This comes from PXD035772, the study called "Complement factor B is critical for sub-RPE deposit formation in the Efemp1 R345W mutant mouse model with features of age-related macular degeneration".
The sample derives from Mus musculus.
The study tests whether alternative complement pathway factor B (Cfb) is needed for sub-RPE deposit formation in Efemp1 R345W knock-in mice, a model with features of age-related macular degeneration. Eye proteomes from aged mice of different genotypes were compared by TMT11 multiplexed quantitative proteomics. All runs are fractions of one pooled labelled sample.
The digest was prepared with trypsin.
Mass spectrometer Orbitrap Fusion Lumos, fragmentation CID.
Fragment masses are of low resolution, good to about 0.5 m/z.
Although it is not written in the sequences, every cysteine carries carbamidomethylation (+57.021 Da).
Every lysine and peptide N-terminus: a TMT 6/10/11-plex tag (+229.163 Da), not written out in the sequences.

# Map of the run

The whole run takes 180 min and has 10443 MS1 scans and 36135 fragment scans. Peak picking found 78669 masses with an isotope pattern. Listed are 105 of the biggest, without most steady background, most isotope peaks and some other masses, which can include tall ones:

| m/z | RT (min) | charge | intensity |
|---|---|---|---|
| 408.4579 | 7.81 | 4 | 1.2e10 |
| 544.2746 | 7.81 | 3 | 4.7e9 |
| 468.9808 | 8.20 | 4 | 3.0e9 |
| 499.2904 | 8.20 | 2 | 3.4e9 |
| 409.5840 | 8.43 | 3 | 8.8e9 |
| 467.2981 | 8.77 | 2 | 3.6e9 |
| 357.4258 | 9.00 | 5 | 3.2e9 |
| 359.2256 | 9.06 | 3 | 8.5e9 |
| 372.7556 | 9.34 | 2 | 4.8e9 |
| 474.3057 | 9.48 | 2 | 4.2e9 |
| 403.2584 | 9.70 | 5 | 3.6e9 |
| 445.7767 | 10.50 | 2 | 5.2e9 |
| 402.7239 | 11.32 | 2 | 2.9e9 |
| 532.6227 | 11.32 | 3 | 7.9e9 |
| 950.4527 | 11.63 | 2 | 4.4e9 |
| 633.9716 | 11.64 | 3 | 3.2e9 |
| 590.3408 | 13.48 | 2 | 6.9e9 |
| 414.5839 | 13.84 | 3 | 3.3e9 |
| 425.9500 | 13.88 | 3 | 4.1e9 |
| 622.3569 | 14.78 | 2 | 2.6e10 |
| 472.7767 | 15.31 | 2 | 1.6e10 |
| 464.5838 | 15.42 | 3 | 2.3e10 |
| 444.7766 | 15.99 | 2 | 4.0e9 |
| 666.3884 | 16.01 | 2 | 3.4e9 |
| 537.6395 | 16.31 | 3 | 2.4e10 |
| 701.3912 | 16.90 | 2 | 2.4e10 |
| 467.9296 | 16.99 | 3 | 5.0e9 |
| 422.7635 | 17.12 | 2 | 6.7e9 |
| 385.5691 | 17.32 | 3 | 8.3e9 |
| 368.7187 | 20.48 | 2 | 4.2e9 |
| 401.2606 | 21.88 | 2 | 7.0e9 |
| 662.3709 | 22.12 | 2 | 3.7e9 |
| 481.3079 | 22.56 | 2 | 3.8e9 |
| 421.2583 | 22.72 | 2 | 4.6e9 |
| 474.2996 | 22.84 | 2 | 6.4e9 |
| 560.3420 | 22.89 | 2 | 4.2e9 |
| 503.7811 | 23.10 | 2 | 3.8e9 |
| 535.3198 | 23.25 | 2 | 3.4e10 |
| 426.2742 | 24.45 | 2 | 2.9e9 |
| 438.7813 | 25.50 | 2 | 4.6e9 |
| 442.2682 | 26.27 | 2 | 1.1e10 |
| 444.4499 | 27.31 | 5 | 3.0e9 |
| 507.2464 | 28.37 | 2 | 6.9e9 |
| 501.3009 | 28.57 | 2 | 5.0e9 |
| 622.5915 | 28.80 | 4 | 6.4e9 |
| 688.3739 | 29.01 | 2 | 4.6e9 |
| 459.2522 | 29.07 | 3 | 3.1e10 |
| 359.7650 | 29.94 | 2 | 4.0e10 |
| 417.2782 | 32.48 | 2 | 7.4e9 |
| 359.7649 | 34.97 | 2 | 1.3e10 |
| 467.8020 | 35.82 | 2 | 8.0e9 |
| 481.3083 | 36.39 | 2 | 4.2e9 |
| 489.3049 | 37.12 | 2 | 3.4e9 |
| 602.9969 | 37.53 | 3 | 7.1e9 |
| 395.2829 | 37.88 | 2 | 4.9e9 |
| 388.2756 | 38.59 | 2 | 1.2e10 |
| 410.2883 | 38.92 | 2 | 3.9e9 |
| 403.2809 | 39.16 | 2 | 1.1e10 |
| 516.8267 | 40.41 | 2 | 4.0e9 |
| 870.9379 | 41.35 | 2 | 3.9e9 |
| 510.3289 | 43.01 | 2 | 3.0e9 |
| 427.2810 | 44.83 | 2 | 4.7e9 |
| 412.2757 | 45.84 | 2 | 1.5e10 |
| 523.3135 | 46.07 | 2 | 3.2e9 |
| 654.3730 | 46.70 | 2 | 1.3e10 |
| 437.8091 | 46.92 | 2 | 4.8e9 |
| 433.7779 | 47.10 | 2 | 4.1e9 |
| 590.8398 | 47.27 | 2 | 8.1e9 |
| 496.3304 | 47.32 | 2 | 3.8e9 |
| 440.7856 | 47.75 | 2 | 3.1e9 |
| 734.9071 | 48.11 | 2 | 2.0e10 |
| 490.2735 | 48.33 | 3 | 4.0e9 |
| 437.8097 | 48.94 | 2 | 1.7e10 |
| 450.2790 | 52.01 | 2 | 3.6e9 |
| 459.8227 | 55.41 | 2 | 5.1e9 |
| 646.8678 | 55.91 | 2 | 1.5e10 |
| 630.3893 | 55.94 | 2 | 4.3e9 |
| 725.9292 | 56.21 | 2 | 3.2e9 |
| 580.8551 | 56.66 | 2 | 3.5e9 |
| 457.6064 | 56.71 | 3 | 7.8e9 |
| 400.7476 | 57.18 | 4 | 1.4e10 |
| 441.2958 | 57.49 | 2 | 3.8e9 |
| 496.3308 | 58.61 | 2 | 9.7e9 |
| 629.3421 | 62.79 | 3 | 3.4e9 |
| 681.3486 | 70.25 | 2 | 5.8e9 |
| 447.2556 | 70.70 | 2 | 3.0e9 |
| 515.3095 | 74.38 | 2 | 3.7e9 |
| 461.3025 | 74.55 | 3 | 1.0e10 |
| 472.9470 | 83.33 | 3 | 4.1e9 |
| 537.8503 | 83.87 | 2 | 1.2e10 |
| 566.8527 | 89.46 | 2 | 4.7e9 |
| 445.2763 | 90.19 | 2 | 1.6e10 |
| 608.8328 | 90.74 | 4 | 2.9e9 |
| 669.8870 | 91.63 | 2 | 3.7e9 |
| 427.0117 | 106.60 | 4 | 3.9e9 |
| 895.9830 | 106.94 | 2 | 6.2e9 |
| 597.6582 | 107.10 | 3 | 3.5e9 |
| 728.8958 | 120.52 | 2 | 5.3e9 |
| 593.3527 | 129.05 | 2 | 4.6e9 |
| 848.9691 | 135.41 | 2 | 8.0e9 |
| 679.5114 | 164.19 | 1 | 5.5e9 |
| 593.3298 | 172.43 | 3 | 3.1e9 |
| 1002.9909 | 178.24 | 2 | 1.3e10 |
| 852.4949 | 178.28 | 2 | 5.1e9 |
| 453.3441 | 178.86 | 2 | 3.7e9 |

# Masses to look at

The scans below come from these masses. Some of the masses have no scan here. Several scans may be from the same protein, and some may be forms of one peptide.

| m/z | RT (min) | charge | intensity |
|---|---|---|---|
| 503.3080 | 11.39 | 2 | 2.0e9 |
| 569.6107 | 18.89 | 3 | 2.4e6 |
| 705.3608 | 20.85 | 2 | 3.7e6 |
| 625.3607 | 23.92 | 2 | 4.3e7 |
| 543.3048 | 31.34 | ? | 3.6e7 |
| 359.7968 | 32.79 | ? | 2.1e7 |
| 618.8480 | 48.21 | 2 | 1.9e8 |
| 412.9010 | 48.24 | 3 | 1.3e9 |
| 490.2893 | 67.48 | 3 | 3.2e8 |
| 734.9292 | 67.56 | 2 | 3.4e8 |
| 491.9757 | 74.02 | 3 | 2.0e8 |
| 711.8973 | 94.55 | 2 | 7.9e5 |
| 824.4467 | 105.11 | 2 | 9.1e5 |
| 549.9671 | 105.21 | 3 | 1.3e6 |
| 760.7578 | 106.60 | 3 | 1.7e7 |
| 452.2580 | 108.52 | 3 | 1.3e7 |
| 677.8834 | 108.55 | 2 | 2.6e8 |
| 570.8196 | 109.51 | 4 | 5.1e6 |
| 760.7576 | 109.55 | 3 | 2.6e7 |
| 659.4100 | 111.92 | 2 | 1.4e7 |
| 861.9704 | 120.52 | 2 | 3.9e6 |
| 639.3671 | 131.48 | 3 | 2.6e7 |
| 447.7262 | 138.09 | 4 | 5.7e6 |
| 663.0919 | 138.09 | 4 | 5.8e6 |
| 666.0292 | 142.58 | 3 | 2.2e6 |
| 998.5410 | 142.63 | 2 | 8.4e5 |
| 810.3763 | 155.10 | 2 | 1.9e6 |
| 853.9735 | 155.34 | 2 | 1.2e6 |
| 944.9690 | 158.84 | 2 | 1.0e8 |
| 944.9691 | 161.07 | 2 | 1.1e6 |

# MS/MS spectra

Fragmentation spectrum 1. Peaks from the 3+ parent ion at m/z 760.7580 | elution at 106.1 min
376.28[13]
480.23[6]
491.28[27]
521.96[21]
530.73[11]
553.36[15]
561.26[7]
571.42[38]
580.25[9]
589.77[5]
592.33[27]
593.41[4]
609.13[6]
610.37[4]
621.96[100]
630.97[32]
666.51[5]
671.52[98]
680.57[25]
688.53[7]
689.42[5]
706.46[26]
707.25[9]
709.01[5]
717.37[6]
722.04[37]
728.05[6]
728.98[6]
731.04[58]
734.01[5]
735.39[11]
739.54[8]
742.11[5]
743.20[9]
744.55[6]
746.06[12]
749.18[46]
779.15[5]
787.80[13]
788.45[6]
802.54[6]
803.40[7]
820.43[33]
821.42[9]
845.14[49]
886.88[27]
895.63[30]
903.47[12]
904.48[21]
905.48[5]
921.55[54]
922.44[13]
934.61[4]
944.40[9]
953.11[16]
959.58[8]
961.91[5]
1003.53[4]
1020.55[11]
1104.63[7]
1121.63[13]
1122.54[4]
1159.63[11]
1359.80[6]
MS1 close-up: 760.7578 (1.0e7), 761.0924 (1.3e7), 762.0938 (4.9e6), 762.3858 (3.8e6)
Peak annotations:
376.28 → y1
480.23 → b7^2+
491.28 → y2
521.96 → b8-H2O^2+
530.73 → b8^2+
553.36 → b3
561.26 → y8^2+
571.42 → b9-H2O^2+
580.25 → b9^2+
592.33 → y3
593.41 → y3 isotope
621.96 → b10-H2O^2+
630.97 → b10^2+
671.52 → b11-H2O^2+
680.57 → b11^2+
706.46 → y4
722.04 → b12-H2O^2+
731.04 → b12^2+
787.80 → b13^2+
802.54 → y5-H2O
803.40 → y5-NH3
820.43 → y5
821.42 → y5 isotope
845.14 → b14^2+
895.63 → b15^2+
903.47 → y6-H2O
904.48 → y6-NH3
905.48 → y6-NH3 isotope
921.55 → y6
922.44 → y6 isotope
953.11 → b16^2+
959.58 → b7
1003.53 → y7-NH3
1020.55 → y7
1104.63 → y8-NH3
1121.63 → y8
1122.54 → y8 isotope
1159.63 → b9
1359.80 → b11
Likeliest peptide: HGEPIPVTVTVTNNTDK
Estimated confidence: 99%

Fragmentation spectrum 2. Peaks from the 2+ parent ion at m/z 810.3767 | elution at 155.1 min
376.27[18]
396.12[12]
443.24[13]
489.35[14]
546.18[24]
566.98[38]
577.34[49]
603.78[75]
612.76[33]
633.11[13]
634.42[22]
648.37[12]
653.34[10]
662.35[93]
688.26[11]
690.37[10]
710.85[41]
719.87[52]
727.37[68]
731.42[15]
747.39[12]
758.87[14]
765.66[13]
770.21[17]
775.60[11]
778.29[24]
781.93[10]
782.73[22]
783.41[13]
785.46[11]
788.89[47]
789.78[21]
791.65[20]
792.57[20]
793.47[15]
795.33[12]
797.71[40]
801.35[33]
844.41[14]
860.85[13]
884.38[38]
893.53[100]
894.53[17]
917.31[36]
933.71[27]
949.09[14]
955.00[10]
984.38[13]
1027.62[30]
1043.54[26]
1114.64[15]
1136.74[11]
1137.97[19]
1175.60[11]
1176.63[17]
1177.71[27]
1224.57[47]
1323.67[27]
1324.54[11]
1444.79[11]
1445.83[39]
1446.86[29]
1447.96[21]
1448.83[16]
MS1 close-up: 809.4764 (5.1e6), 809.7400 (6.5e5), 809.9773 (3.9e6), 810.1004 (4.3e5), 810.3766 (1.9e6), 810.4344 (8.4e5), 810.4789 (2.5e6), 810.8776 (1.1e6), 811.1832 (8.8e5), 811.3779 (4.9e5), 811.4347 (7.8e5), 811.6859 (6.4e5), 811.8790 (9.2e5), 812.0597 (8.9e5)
Peak annotations:
396.12 → y3
577.34 → b3
634.42 → b4
727.37 → y6
801.35 → parent-H2O^2+
893.53 → b7
894.53 → b7 isotope
1043.54 → y10
1224.57 → b10
1323.67 → b11
1324.54 → b11 isotope
Likeliest peptide: SFLGGDSPSM[Oxidation]VDY
Estimated confidence: 35%
Not ruled out: SFLGGDSP[Oxidation]SMVDY, 25%; none of these, 40%

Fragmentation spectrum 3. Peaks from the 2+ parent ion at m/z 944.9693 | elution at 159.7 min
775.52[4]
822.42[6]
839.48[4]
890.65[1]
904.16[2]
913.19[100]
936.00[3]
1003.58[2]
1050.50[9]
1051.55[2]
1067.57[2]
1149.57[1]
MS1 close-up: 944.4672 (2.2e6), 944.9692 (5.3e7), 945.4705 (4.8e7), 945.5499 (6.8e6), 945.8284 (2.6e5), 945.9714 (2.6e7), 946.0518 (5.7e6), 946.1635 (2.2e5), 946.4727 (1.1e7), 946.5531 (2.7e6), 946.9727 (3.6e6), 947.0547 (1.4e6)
Peak annotations:
839.48 → y7
936.00 → parent-H2O^2+
1050.50 → b7
1051.55 → b7 isotope
1067.57 → y9
1149.57 → b8
Likeliest peptide: YGQEDIDVM[Oxidation]GLTFR
Estimated confidence: 60%
Not ruled out: none of these, 40%

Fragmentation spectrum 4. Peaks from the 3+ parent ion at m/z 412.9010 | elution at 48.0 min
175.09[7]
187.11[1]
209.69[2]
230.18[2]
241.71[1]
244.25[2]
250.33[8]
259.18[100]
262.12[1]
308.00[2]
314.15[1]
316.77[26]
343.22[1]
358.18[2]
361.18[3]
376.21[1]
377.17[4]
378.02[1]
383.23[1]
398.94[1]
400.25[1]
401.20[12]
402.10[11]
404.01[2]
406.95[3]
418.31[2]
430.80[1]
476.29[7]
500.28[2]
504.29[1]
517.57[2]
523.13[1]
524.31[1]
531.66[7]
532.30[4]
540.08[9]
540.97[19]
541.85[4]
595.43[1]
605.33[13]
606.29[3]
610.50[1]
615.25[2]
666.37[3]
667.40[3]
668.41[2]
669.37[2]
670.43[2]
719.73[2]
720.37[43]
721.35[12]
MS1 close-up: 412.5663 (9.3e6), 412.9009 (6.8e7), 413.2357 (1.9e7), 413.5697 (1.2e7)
Peak annotations:
175.09 → y1
209.69 → y3^2+
250.33 → y4-H2O^2+
259.18 → y4^2+
316.77 → y5^2+
377.17 → b1
378.02 → b1 isotope
401.20 → y3-NH3 or b5-H2O^2+
418.31 → y3
476.29 → b2
605.33 → b3
606.29 → b3 isotope
720.37 → b4
721.35 → b4 isotope
Likeliest peptide: FVEDVSRR
Estimated confidence: 99%

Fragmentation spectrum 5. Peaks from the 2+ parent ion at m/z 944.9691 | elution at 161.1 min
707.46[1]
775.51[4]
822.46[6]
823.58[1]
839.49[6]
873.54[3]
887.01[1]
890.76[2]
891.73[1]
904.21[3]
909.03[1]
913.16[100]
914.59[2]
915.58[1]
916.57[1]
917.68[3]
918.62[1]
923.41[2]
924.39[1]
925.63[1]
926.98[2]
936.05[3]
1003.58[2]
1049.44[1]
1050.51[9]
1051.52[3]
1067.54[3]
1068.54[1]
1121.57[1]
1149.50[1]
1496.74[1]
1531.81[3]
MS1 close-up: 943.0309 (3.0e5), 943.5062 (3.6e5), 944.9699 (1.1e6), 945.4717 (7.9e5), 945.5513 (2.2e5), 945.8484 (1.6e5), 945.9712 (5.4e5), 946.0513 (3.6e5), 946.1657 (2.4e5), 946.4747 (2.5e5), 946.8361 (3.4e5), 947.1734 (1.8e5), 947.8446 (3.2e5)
Peak annotations:
839.49 → y7
936.05 → parent-H2O^2+
1050.51 → b7
1051.52 → b7 isotope
1067.54 → y9
1068.54 → y9 isotope
Likeliest peptide: YGQEDIDVM[Oxidation]GLTFR
Estimated confidence: 90%

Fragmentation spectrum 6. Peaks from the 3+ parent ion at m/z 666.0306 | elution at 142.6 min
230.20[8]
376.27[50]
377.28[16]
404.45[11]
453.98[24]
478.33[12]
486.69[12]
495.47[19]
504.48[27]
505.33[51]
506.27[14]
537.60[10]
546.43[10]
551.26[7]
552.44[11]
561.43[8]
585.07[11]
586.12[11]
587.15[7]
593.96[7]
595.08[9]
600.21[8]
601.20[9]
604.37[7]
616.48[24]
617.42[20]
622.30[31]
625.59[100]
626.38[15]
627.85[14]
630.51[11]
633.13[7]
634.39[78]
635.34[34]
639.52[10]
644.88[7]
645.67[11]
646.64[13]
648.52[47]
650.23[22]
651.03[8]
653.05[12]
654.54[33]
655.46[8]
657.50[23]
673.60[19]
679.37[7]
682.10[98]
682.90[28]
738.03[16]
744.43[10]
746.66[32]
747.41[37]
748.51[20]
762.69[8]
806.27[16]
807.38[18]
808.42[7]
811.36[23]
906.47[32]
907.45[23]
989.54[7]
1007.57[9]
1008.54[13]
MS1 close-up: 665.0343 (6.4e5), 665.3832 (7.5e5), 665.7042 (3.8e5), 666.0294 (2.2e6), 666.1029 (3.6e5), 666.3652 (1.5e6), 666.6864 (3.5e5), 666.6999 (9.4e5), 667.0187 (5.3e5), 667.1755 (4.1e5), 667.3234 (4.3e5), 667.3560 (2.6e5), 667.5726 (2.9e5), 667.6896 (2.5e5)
Peak annotations:
376.27 → y1
377.28 → y1 isotope
453.98 → b6^2+
495.47 → y6^2+ or b7-H2O^2+
504.48 → b7^2+
505.33 → y2
506.27 → y2 isotope
551.26 → b3
552.44 → b8-H2O^2+
561.43 → b8^2+
625.59 → b9^2+
634.39 → y3
635.34 → y3 isotope
679.37 → b4
682.10 → b10^2+
746.66 → b11^2+
747.41 → y4
748.51 → y4 isotope
807.38 → b5
808.42 → b5 isotope
811.36 → b12^2+
906.47 → b6
907.45 → b6 isotope
1007.57 → b7
Likeliest peptide: SSFQQVTNQLEEK
Estimated confidence: 99%

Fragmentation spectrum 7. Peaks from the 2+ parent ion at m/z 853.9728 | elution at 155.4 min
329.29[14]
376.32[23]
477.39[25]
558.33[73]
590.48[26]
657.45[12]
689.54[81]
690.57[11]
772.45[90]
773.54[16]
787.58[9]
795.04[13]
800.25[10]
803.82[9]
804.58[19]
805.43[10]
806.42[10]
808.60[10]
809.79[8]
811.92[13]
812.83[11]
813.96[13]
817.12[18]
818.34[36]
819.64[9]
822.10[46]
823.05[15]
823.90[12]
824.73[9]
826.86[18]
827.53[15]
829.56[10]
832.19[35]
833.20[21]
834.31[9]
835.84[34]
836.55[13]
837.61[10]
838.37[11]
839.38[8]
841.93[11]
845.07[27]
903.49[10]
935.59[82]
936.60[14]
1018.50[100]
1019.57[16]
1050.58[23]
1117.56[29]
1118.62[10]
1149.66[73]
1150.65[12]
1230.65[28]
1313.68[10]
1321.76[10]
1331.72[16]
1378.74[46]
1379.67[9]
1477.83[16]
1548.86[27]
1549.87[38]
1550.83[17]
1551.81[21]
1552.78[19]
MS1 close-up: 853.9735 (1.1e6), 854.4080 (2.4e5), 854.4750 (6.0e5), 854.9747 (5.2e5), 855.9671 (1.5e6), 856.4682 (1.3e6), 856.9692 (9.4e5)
Peak annotations:
329.29 → b1
376.32 → y1
477.39 → y2
558.33 → b4
590.48 → y3
657.45 → b5
689.54 → y4
690.57 → y4 isotope
772.45 → b6
773.54 → b6 isotope
787.58 → y5-NH3
804.58 → y5
805.43 → y5 isotope
845.07 → parent-H2O^2+
903.49 → b7
935.59 → y6
936.60 → y6 isotope
1018.50 → b8
1019.57 → b8 isotope
1050.58 → y7
1117.56 → b9
1118.62 → b9 isotope
1149.66 → y8
1150.65 → y8 isotope
1230.65 → b10
1313.68 → b11-H2O
1321.76 → y10
1331.72 → b11
1378.74 → y11
1379.67 → y11 isotope
Likeliest peptide: VGGDVDMDVLTK
Estimated confidence: 99%

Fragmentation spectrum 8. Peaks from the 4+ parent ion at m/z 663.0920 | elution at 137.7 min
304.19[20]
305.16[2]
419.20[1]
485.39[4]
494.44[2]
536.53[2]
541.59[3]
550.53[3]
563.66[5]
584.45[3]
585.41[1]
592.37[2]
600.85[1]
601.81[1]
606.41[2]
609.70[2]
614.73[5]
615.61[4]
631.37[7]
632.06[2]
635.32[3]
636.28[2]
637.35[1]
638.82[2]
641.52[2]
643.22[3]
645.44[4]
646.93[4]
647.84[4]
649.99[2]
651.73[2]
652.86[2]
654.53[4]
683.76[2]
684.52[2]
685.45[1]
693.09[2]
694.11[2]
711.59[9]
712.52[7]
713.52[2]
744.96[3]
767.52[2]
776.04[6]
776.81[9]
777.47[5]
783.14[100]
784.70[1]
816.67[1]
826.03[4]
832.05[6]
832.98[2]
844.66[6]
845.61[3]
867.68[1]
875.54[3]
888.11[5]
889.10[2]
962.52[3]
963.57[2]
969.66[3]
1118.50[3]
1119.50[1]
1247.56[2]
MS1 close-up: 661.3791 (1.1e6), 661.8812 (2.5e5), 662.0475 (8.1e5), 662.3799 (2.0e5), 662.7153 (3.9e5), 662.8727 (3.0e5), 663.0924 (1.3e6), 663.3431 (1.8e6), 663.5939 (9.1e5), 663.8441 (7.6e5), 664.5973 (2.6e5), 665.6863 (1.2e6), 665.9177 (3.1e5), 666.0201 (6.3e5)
Peak annotations:
304.19 → y2
485.39 → b3
494.44 → y8^2+
584.45 → b4
585.41 → b4 isotope
684.52 → a5
711.59 → y12^2+
776.04 → y13^2+
776.81 → b19-H2O^3+
783.14 → b19^3+
832.05 → b13^2+
844.66 → y14^2+
875.54 → b6
888.11 → y15^2+
962.52 → b7
963.57 → b7 isotope
Likeliest peptide: VGVVQYSHEGTFEAIRLDDER
Estimated confidence: 99%

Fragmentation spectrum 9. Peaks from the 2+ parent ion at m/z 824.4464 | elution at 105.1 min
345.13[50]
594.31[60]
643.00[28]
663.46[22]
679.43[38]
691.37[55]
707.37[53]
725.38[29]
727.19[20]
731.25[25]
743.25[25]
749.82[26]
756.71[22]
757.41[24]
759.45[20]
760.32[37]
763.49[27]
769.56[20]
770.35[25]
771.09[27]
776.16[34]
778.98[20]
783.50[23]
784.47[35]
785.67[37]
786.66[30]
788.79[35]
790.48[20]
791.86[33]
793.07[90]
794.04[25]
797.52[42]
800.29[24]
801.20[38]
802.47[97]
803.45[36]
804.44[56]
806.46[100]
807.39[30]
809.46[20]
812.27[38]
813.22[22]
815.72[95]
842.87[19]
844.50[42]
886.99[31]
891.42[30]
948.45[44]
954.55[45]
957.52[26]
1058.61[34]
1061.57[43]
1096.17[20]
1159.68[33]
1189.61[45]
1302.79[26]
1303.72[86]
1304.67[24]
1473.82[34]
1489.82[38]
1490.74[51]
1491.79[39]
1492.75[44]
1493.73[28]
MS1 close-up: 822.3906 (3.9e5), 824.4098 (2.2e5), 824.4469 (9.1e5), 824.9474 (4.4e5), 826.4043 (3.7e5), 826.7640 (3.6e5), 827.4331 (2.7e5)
Peak annotations:
345.13 → b1
691.37 → b5
757.41 → y7
804.44 → b6
815.72 → parent-H2O^2+
844.50 → y8
891.42 → b7
948.45 → b8
957.52 → y9
1058.61 → y10
1061.57 → b9
1159.68 → y11
1189.61 → b10
1302.79 → b11
1303.72 → y13
1304.67 → y13 isotope
1473.82 → b13
Likeliest peptide: DGSTTLSGIQLGNR
Estimated confidence: 99%

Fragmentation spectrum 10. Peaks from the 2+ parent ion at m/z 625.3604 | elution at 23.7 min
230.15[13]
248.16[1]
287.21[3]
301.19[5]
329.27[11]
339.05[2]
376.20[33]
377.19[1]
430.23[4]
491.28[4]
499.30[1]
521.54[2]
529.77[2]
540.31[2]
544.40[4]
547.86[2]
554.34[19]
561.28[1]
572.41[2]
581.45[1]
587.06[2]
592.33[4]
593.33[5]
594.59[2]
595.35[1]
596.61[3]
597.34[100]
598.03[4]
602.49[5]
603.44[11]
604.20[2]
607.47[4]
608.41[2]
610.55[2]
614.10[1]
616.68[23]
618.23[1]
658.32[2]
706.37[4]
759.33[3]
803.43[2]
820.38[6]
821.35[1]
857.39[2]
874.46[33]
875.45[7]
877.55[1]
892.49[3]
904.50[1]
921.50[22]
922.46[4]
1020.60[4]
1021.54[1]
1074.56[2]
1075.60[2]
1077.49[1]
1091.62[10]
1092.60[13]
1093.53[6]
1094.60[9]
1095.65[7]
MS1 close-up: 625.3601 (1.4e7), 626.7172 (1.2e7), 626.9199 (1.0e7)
Compared with scan 1, this peptide measures about 1030.55 Da lighter. Recurring here: scan 1's y1, y2, y3, y4, y5 and y6. Shifted by that mass: that scan's b11 to 329.27 (b1 here).
Peak annotations:
301.19 → a1
329.27 → b1
376.20 → y1
377.19 → y1 isotope
430.23 → b2
491.28 → y2
544.40 → b3
592.33 → y3
616.68 → parent-H2O^2+
706.37 → y4
759.33 → b5
820.38 → y5
821.35 → y5 isotope
874.46 → b6
875.45 → b6 isotope
921.50 → y6
922.46 → y6 isotope
Likeliest peptide: VTNNTDK
Estimated confidence: 99%

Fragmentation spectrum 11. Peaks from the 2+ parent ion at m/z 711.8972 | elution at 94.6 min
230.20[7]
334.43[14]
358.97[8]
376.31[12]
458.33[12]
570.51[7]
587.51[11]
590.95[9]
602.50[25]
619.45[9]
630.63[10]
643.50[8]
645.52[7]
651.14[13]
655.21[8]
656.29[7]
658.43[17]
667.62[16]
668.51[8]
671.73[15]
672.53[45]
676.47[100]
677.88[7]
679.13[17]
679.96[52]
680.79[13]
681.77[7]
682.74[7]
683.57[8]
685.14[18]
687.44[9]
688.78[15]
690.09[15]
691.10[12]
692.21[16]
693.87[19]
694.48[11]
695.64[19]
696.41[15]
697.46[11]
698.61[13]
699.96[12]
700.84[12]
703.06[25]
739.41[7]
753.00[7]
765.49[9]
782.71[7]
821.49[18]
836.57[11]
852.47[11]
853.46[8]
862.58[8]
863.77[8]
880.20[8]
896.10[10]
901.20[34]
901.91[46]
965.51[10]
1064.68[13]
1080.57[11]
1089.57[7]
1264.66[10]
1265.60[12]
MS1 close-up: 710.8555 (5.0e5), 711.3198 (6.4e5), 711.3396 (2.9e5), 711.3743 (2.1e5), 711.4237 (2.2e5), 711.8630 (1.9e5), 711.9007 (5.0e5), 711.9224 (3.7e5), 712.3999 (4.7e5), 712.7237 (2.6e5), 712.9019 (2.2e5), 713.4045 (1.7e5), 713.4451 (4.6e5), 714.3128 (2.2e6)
Peak annotations:
376.31 → y1
458.33 → b2
587.51 → b3
602.50 → y3
658.43 → b4
703.06 → parent-H2O^2+
765.49 → y4
821.49 → b5
836.57 → y5
965.51 → y6
1080.57 → y7
Likeliest peptide: LDEAYPEK
Estimated confidence: 85%
Not ruled out: none of these, 15%

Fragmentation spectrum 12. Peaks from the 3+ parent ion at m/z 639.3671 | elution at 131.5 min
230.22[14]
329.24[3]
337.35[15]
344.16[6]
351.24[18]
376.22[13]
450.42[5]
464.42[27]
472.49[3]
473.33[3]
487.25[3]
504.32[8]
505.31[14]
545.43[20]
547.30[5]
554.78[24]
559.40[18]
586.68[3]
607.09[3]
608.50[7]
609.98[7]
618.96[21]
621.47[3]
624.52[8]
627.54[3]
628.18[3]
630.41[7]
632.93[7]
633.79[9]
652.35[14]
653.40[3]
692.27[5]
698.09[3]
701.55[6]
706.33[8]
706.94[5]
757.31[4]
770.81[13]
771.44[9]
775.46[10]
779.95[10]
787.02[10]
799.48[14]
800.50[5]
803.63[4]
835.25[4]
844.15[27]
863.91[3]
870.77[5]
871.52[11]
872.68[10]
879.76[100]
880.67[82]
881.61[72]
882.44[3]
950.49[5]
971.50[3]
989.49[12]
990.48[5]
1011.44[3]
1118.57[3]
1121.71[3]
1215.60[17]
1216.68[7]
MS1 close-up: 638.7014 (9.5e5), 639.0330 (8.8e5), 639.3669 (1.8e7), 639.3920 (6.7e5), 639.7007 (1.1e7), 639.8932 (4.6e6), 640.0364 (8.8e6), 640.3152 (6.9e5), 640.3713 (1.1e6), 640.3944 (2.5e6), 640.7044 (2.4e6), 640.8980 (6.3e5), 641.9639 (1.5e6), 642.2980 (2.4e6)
Peak annotations:
344.16 → b1
351.24 → b2^2+
376.22 → y1
464.42 → b4^2+
487.25 → y2-H2O
505.31 → y2
559.40 → b5^2+
608.50 → y7^2+
632.93 → b6^2+
652.35 → y3
653.40 → y3 isotope
701.55 → b2
706.33 → b7^2+
770.81 → b8^2+
787.02 → y8^2+
799.48 → y4
800.50 → y4 isotope
971.50 → y5-H2O
989.49 → y5
990.48 → y5 isotope
1118.57 → y6
1215.60 → y7
1216.68 → y7 isotope
Likeliest peptide: NKPEW[Trp->Kynurenin]FFEK
Estimated confidence: 90%

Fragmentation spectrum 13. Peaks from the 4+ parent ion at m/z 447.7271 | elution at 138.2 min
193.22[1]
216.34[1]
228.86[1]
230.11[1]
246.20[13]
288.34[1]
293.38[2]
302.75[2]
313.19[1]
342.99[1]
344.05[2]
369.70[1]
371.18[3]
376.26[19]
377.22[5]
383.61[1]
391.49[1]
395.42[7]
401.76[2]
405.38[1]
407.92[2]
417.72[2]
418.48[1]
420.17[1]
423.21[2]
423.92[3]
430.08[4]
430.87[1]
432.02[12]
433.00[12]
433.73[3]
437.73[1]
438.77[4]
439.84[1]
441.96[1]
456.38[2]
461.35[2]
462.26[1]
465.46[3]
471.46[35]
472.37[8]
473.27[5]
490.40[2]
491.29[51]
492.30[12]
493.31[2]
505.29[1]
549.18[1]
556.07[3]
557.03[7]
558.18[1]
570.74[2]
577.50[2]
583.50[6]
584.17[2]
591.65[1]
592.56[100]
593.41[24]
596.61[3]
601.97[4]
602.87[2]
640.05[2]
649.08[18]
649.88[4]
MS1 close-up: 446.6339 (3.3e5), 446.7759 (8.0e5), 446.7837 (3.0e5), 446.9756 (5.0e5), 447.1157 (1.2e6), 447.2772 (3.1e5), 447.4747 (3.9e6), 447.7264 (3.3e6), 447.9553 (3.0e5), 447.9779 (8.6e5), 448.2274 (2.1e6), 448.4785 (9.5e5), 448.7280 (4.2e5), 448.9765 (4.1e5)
Peak annotations: none made
Likeliest peptide: no peptide assigned

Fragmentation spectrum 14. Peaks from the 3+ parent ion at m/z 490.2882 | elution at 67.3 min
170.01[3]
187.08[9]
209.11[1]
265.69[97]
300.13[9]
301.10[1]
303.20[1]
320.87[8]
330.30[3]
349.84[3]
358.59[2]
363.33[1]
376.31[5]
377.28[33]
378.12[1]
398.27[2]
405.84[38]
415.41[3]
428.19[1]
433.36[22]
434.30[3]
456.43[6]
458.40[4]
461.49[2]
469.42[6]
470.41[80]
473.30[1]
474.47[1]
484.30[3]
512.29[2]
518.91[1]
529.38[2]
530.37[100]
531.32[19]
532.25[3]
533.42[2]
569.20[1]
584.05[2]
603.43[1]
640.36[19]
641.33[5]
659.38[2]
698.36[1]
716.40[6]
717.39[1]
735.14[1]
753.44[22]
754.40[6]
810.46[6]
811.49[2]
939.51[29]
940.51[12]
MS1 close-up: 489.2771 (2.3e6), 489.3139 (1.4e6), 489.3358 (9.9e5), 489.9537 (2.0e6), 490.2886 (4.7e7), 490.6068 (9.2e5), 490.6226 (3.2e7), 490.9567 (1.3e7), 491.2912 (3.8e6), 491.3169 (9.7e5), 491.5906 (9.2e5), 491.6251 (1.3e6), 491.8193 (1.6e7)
Peak annotations:
265.69 → y3^2+
320.87 → b5^2+
330.30 → y4^2+
349.84 → y5-H2O^2+
376.31 → y1
377.28 → b6^2+
405.84 → b7^2+
433.36 → y2
434.30 → y2 isotope
470.41 → b8^2+
512.29 → b3
530.37 → y3
531.32 → y3 isotope
640.36 → b5
659.38 → y4
716.40 → y5
717.39 → y5 isotope
753.44 → b6
754.40 → b6 isotope
810.46 → b7
939.51 → b8
940.51 → b8 isotope
Likeliest peptide: GPQGALGEPGK
Estimated confidence: 99%

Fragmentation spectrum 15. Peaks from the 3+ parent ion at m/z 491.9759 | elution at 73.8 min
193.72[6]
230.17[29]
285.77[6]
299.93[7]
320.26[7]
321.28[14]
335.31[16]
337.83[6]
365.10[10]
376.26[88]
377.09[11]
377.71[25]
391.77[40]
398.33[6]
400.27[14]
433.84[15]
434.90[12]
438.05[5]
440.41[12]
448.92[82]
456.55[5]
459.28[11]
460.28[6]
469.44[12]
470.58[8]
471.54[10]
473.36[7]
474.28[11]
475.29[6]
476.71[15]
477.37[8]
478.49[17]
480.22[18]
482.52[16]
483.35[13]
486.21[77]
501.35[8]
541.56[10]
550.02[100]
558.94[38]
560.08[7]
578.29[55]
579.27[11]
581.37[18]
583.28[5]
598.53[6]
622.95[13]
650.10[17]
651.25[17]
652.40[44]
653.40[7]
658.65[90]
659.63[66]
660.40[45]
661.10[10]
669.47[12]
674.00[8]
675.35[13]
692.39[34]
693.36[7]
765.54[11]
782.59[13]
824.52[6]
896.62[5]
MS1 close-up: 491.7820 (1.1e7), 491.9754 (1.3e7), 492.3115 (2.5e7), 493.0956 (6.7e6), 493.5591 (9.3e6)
Peak annotations:
193.72 → b1^2+
299.93 → b3^2+
335.31 → b4^2+
337.83 → y4-H2O^2+
376.26 → y1
377.09 → y1 isotope
391.77 → b5^2+
448.92 → b6^2+
473.36 → y2-H2O
474.28 → y2-NH3
486.21 → parent-H2O^3+
550.02 → b8^2+
578.29 → y3
579.27 → y3 isotope
581.37 → b3-NH3
598.53 → b3
669.47 → b4
692.39 → y4
693.36 → y4 isotope
782.59 → b5
896.62 → b6
Likeliest peptide: RLVALNSDK
Estimated confidence: 99%

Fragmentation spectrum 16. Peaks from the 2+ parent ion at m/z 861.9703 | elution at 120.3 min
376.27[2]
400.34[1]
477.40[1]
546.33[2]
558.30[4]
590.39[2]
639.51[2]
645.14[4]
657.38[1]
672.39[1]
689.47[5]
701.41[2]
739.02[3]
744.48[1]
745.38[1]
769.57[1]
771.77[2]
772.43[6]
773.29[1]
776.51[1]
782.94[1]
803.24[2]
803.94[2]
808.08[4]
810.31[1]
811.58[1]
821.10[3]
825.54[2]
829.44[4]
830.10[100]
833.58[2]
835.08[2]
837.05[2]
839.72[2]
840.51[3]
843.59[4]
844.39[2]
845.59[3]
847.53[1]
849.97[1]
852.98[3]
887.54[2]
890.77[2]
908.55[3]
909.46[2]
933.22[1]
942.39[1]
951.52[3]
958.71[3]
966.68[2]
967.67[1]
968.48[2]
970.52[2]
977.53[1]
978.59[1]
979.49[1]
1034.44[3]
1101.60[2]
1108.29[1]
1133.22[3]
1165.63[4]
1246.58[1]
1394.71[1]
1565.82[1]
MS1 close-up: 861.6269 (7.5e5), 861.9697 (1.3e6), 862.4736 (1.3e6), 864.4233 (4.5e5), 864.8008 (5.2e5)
Compared with scan 7, the neutral mass is about 15.99 Da heavier. The peaks in common include that scan's b4, b6 and y4. Moved by the same mass: scan 7's b8 to 1034.44, y6 to 951.52, y8 to 1165.63.
Peak annotations:
558.30 → b4
689.47 → y4
772.43 → b6
773.29 → b6 isotope
852.98 → parent-H2O^2+
951.52 → y6
1034.44 → b8
1165.63 → y8
Likeliest peptide: VGGDVDM[Oxidation]DVLTK
Estimated confidence: 90%

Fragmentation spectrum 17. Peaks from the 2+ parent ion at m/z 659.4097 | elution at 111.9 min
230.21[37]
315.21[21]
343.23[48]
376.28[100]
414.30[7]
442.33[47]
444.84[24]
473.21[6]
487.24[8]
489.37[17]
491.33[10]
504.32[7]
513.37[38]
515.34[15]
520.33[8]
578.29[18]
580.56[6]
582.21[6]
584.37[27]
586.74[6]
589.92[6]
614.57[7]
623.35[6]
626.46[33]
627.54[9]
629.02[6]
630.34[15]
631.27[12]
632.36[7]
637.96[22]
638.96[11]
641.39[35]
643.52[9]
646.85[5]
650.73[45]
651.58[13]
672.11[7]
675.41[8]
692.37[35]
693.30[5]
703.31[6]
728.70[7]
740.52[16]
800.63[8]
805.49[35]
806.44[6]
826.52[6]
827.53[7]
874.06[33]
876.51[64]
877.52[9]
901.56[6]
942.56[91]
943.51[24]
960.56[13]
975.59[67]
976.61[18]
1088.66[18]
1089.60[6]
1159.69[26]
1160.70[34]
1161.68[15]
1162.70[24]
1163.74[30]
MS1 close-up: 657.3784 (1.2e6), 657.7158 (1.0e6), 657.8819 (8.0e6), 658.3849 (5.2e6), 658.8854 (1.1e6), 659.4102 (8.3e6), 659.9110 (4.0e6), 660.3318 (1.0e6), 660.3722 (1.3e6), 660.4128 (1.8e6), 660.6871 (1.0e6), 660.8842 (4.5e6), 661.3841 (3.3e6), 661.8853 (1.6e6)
Compared with scan 15, this peptide measures about 156.10 Da lighter. Shared peaks include that scan's y1, y3 and y4. Shifted by that mass: scan 15's b3 to 442.33 (b2 here), b4 to 513.37 (b3 here), b5 to 626.46 (b4 here), b6 to 740.52 (b5 here).
Peak annotations:
315.21 → a1
343.23 → b1
376.28 → y1
414.30 → a2
442.33 → b2
473.21 → y2-H2O
491.33 → y2
513.37 → b3
578.29 → y3
626.46 → b4
627.54 → b4 isotope
650.73 → parent-H2O^2+
675.41 → y4-NH3
692.37 → y4
693.30 → y4 isotope
740.52 → b5
805.49 → y5
806.44 → y5 isotope
827.53 → b6
876.51 → y6
877.52 → y6 isotope
942.56 → b7
943.51 → b7 isotope
975.59 → y7
976.61 → y7 isotope
Likeliest peptide: LVALNSDK
Estimated confidence: 99%

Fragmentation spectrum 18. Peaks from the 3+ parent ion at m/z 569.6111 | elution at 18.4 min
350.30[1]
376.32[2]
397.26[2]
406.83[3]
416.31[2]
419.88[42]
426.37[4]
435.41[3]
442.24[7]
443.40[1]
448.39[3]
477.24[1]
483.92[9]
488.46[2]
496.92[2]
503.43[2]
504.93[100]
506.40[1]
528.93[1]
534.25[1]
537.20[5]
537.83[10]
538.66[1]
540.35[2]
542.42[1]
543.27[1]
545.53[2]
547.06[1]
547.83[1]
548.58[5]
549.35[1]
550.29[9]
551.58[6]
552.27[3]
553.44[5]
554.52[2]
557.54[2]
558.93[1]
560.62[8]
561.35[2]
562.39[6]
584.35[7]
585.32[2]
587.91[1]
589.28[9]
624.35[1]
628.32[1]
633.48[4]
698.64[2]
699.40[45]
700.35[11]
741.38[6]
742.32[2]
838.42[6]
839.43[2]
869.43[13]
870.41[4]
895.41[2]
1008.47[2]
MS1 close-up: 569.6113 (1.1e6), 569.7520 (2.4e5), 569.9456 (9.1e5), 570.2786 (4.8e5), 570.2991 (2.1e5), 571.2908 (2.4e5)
Peak annotations:
416.31 → b2
419.88 → y8^2+
426.37 → b7-H2O^2+
435.41 → b7^2+
442.24 → y4
443.40 → y4 isotope
448.39 → y9^2+
483.92 → b8^2+
504.93 → y10^2+
562.39 → y11^2+
584.35 → b4
585.32 → b4 isotope
633.48 → b11^2+
699.40 → b5
700.35 → b5 isotope
741.38 → y7
742.32 → y7 isotope
838.42 → y8
839.43 → y8 isotope
869.43 → b7
870.41 → b7 isotope
Likeliest peptide: GEPADP[Oxidation]GPP[Oxidation]GEP[Oxidation]GPR
Estimated confidence: 70%
Not ruled out: none of these, 30%

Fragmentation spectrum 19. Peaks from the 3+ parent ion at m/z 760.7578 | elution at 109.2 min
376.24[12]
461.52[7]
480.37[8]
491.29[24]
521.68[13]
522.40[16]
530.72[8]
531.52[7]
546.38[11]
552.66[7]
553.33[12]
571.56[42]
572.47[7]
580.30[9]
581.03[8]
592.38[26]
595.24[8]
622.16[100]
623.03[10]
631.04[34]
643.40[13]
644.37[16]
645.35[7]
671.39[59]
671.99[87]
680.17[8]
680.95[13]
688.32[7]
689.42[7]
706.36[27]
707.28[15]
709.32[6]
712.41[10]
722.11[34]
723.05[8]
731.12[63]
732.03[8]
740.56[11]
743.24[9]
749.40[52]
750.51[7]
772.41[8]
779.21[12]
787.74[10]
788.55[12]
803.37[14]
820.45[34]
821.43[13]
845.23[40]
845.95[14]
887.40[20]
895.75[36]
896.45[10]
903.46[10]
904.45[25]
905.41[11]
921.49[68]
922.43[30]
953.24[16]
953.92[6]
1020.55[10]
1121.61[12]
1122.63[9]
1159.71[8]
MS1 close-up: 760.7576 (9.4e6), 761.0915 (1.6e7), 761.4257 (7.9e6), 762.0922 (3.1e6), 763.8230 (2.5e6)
Same precursor as scan 1, but 3 min later. Shared peaks include scan 1's y1, y2, y3, y4, y5, y6, y7 and y8.
Peak annotations:
376.24 → y1
461.52 → y6^2+
480.37 → b7^2+
491.29 → y2
530.72 → b8^2+
553.33 → b3
571.56 → b9-H2O^2+
580.30 → b9^2+
592.38 → y3
631.04 → b10^2+
671.39 → b11-H2O^2+
688.32 → y4-H2O
706.36 → y4
707.28 → y4 isotope
722.11 → b12-H2O^2+
731.12 → b12^2+
803.37 → y5-NH3
820.45 → y5
821.43 → y5 isotope
845.23 → b14^2+
895.75 → b15^2+
903.46 → y6-H2O
904.45 → y6-NH3
905.41 → y6-NH3 isotope
921.49 → y6
922.43 → y6 isotope
953.24 → b16^2+
1020.55 → y7
1121.61 → y8
1122.63 → y8 isotope
1159.71 → b9
Likeliest peptide: HGEPIPVTVTVTNNTDK
Estimated confidence: 99%

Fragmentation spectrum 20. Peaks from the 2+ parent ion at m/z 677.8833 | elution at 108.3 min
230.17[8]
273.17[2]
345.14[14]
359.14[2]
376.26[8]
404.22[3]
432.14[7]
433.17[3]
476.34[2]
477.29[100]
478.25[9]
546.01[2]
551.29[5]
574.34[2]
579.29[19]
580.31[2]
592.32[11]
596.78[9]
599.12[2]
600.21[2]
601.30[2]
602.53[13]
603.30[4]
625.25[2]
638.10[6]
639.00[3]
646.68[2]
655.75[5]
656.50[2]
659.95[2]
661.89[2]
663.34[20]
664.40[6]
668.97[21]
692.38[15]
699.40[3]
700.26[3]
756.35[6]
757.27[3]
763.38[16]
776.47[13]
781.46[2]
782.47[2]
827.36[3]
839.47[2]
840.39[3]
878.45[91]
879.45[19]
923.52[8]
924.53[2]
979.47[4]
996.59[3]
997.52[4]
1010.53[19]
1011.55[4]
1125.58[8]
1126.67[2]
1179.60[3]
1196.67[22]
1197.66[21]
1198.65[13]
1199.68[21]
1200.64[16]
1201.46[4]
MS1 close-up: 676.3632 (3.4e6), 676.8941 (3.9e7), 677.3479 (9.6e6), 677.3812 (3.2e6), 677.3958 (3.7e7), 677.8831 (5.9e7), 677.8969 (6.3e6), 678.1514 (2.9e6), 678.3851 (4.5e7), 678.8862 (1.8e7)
Peak annotations:
345.14 → b1
359.14 → y1-NH3
376.26 → y1
404.22 → a2
432.14 → b2
477.29 → y2
478.25 → y2 isotope
551.29 → a3
574.34 → y3-H2O
579.29 → b3
580.31 → b3 isotope
592.32 → y3
663.34 → y4
668.97 → parent-H2O^2+
692.38 → b4
763.38 → b5
776.47 → y5
878.45 → b6
879.45 → b6 isotope
923.52 → y6
924.53 → y6 isotope
979.47 → b7
1010.53 → y7
1011.55 → y7 isotope
Likeliest peptide: DSFLADTK
Estimated confidence: 99%

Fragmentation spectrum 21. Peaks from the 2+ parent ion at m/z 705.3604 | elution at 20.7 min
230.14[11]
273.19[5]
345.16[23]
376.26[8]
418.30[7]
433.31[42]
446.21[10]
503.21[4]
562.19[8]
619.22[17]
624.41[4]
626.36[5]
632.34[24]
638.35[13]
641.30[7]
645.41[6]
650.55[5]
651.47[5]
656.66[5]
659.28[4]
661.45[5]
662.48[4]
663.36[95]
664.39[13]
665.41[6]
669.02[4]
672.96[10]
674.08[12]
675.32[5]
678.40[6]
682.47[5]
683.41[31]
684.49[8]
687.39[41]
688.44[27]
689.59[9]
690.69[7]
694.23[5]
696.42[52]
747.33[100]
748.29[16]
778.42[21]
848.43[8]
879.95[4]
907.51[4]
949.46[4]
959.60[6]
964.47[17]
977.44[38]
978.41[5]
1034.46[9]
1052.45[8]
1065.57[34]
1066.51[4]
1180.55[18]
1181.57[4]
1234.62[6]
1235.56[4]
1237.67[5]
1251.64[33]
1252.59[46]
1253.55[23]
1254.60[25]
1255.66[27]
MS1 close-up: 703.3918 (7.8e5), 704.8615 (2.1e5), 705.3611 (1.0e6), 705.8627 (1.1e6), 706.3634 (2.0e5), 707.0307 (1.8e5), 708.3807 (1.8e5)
Peak annotations:
345.16 → b1
376.26 → y1
418.30 → a2
433.31 → y2
446.21 → b2
503.21 → b3
562.19 → y3
632.34 → b4
645.41 → y4-H2O
663.36 → y4
664.39 → y4 isotope
696.42 → parent-H2O^2+
747.33 → b5
748.29 → b5 isotope
778.42 → y5
848.43 → b6
907.51 → y6
949.46 → a7
964.47 → y7
977.44 → b7
978.41 → b7 isotope
1034.46 → b8
1065.57 → y8
1066.51 → y8 isotope
Likeliest peptide: DTGEN[Deamidated]TEGK
Estimated confidence: 99%

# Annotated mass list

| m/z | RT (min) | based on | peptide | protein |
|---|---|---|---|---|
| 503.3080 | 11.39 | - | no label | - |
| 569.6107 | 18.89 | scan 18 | GEPADP[Oxidation]GPP[Oxidation]GEP[Oxidation]GPR (uncertain) | Col6a2, if the peptide is right |
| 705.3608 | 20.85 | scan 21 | DTGEN[Deamidated]TEGK | Sag |
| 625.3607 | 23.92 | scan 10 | VTNNTDK | Sag |
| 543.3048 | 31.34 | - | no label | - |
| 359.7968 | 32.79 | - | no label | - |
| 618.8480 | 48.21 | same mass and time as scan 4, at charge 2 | FVEDVSRR | Col6a2 |
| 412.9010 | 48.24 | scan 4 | FVEDVSRR | Col6a2 |
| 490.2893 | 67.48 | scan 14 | GPQGALGEPGK | Col6a2 |
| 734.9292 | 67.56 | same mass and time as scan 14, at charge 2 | GPQGALGEPGK | Col6a2 |
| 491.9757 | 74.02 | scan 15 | RLVALNSDK | Serpina6 |
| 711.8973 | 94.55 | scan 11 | LDEAYPEK | Gsto1 |
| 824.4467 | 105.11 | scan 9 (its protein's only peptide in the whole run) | DGSTTLSGIQLGNR | Eeig1 (rests on one peptide) |
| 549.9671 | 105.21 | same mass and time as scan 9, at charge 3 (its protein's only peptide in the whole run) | DGSTTLSGIQLGNR | Eeig1 (rests on one peptide) |
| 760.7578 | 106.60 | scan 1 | HGEPIPVTVTVTNNTDK | Sag |
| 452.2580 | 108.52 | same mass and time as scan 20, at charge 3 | DSFLADTK | Serpina6 |
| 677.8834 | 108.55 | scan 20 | DSFLADTK | Serpina6 |
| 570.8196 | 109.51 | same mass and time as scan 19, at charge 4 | HGEPIPVTVTVTNNTDK | Sag |
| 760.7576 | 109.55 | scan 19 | HGEPIPVTVTVTNNTDK | Sag |
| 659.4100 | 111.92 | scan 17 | LVALNSDK | Serpina6 |
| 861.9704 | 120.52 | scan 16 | VGGDVDM[Oxidation]DVLTK | Col6a2 |
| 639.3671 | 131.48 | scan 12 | NKPEW[Trp->Kynurenin]FFEK | Gsto1 |
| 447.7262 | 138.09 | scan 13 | no label | - |
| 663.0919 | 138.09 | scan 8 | VGVVQYSHEGTFEAIRLDDER | Col6a2 |
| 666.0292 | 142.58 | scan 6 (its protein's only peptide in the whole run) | SSFQQVTNQLEEK | Golga4 (rests on one peptide) |
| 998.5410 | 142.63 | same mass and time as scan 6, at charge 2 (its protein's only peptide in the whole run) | SSFQQVTNQLEEK | Golga4 (rests on one peptide) |
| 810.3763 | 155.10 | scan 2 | SFLGGDSPSM[Oxidation]VDY (only a guess) | Gsto1, if the peptide is right |
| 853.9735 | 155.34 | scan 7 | VGGDVDMDVLTK | Col6a2 |
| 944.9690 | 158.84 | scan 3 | YGQEDIDVM[Oxidation]GLTFR (uncertain) | Sag, if the peptide is right |
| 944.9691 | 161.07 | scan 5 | YGQEDIDVM[Oxidation]GLTFR | Sag |

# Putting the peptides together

- Scans 1, 5, 10, 19 and 21: 4 peptides of S-arrestin (Sag, P20443). These scans cover residues 68-81, 217-233 and 386-394 of its 403 residues. Scan 3 may belong here too.
- Scans 4, 7, 8, 14 and 16: 4 peptides of Collagen alpha-2(VI) chain (Col6a2, Q02788). These scans cover residues 490-500, 675-695, 870-877 and 991-1002 of its 1034 residues. Scan 18 may belong here too.
- Scans 11 and 12: 2 peptides of Glutathione S-transferase omega-1 (Gsto1, O09131). These scans cover residues 58-66 and 93-100 of its 240 residues. Scan 2 may belong here too.
- Scans 15, 17 and 20: 3 peptides of Corticosteroid-binding globulin (Serpina6, Q06770). These scans cover residues 48-56 and 134-141 of its 397 residues.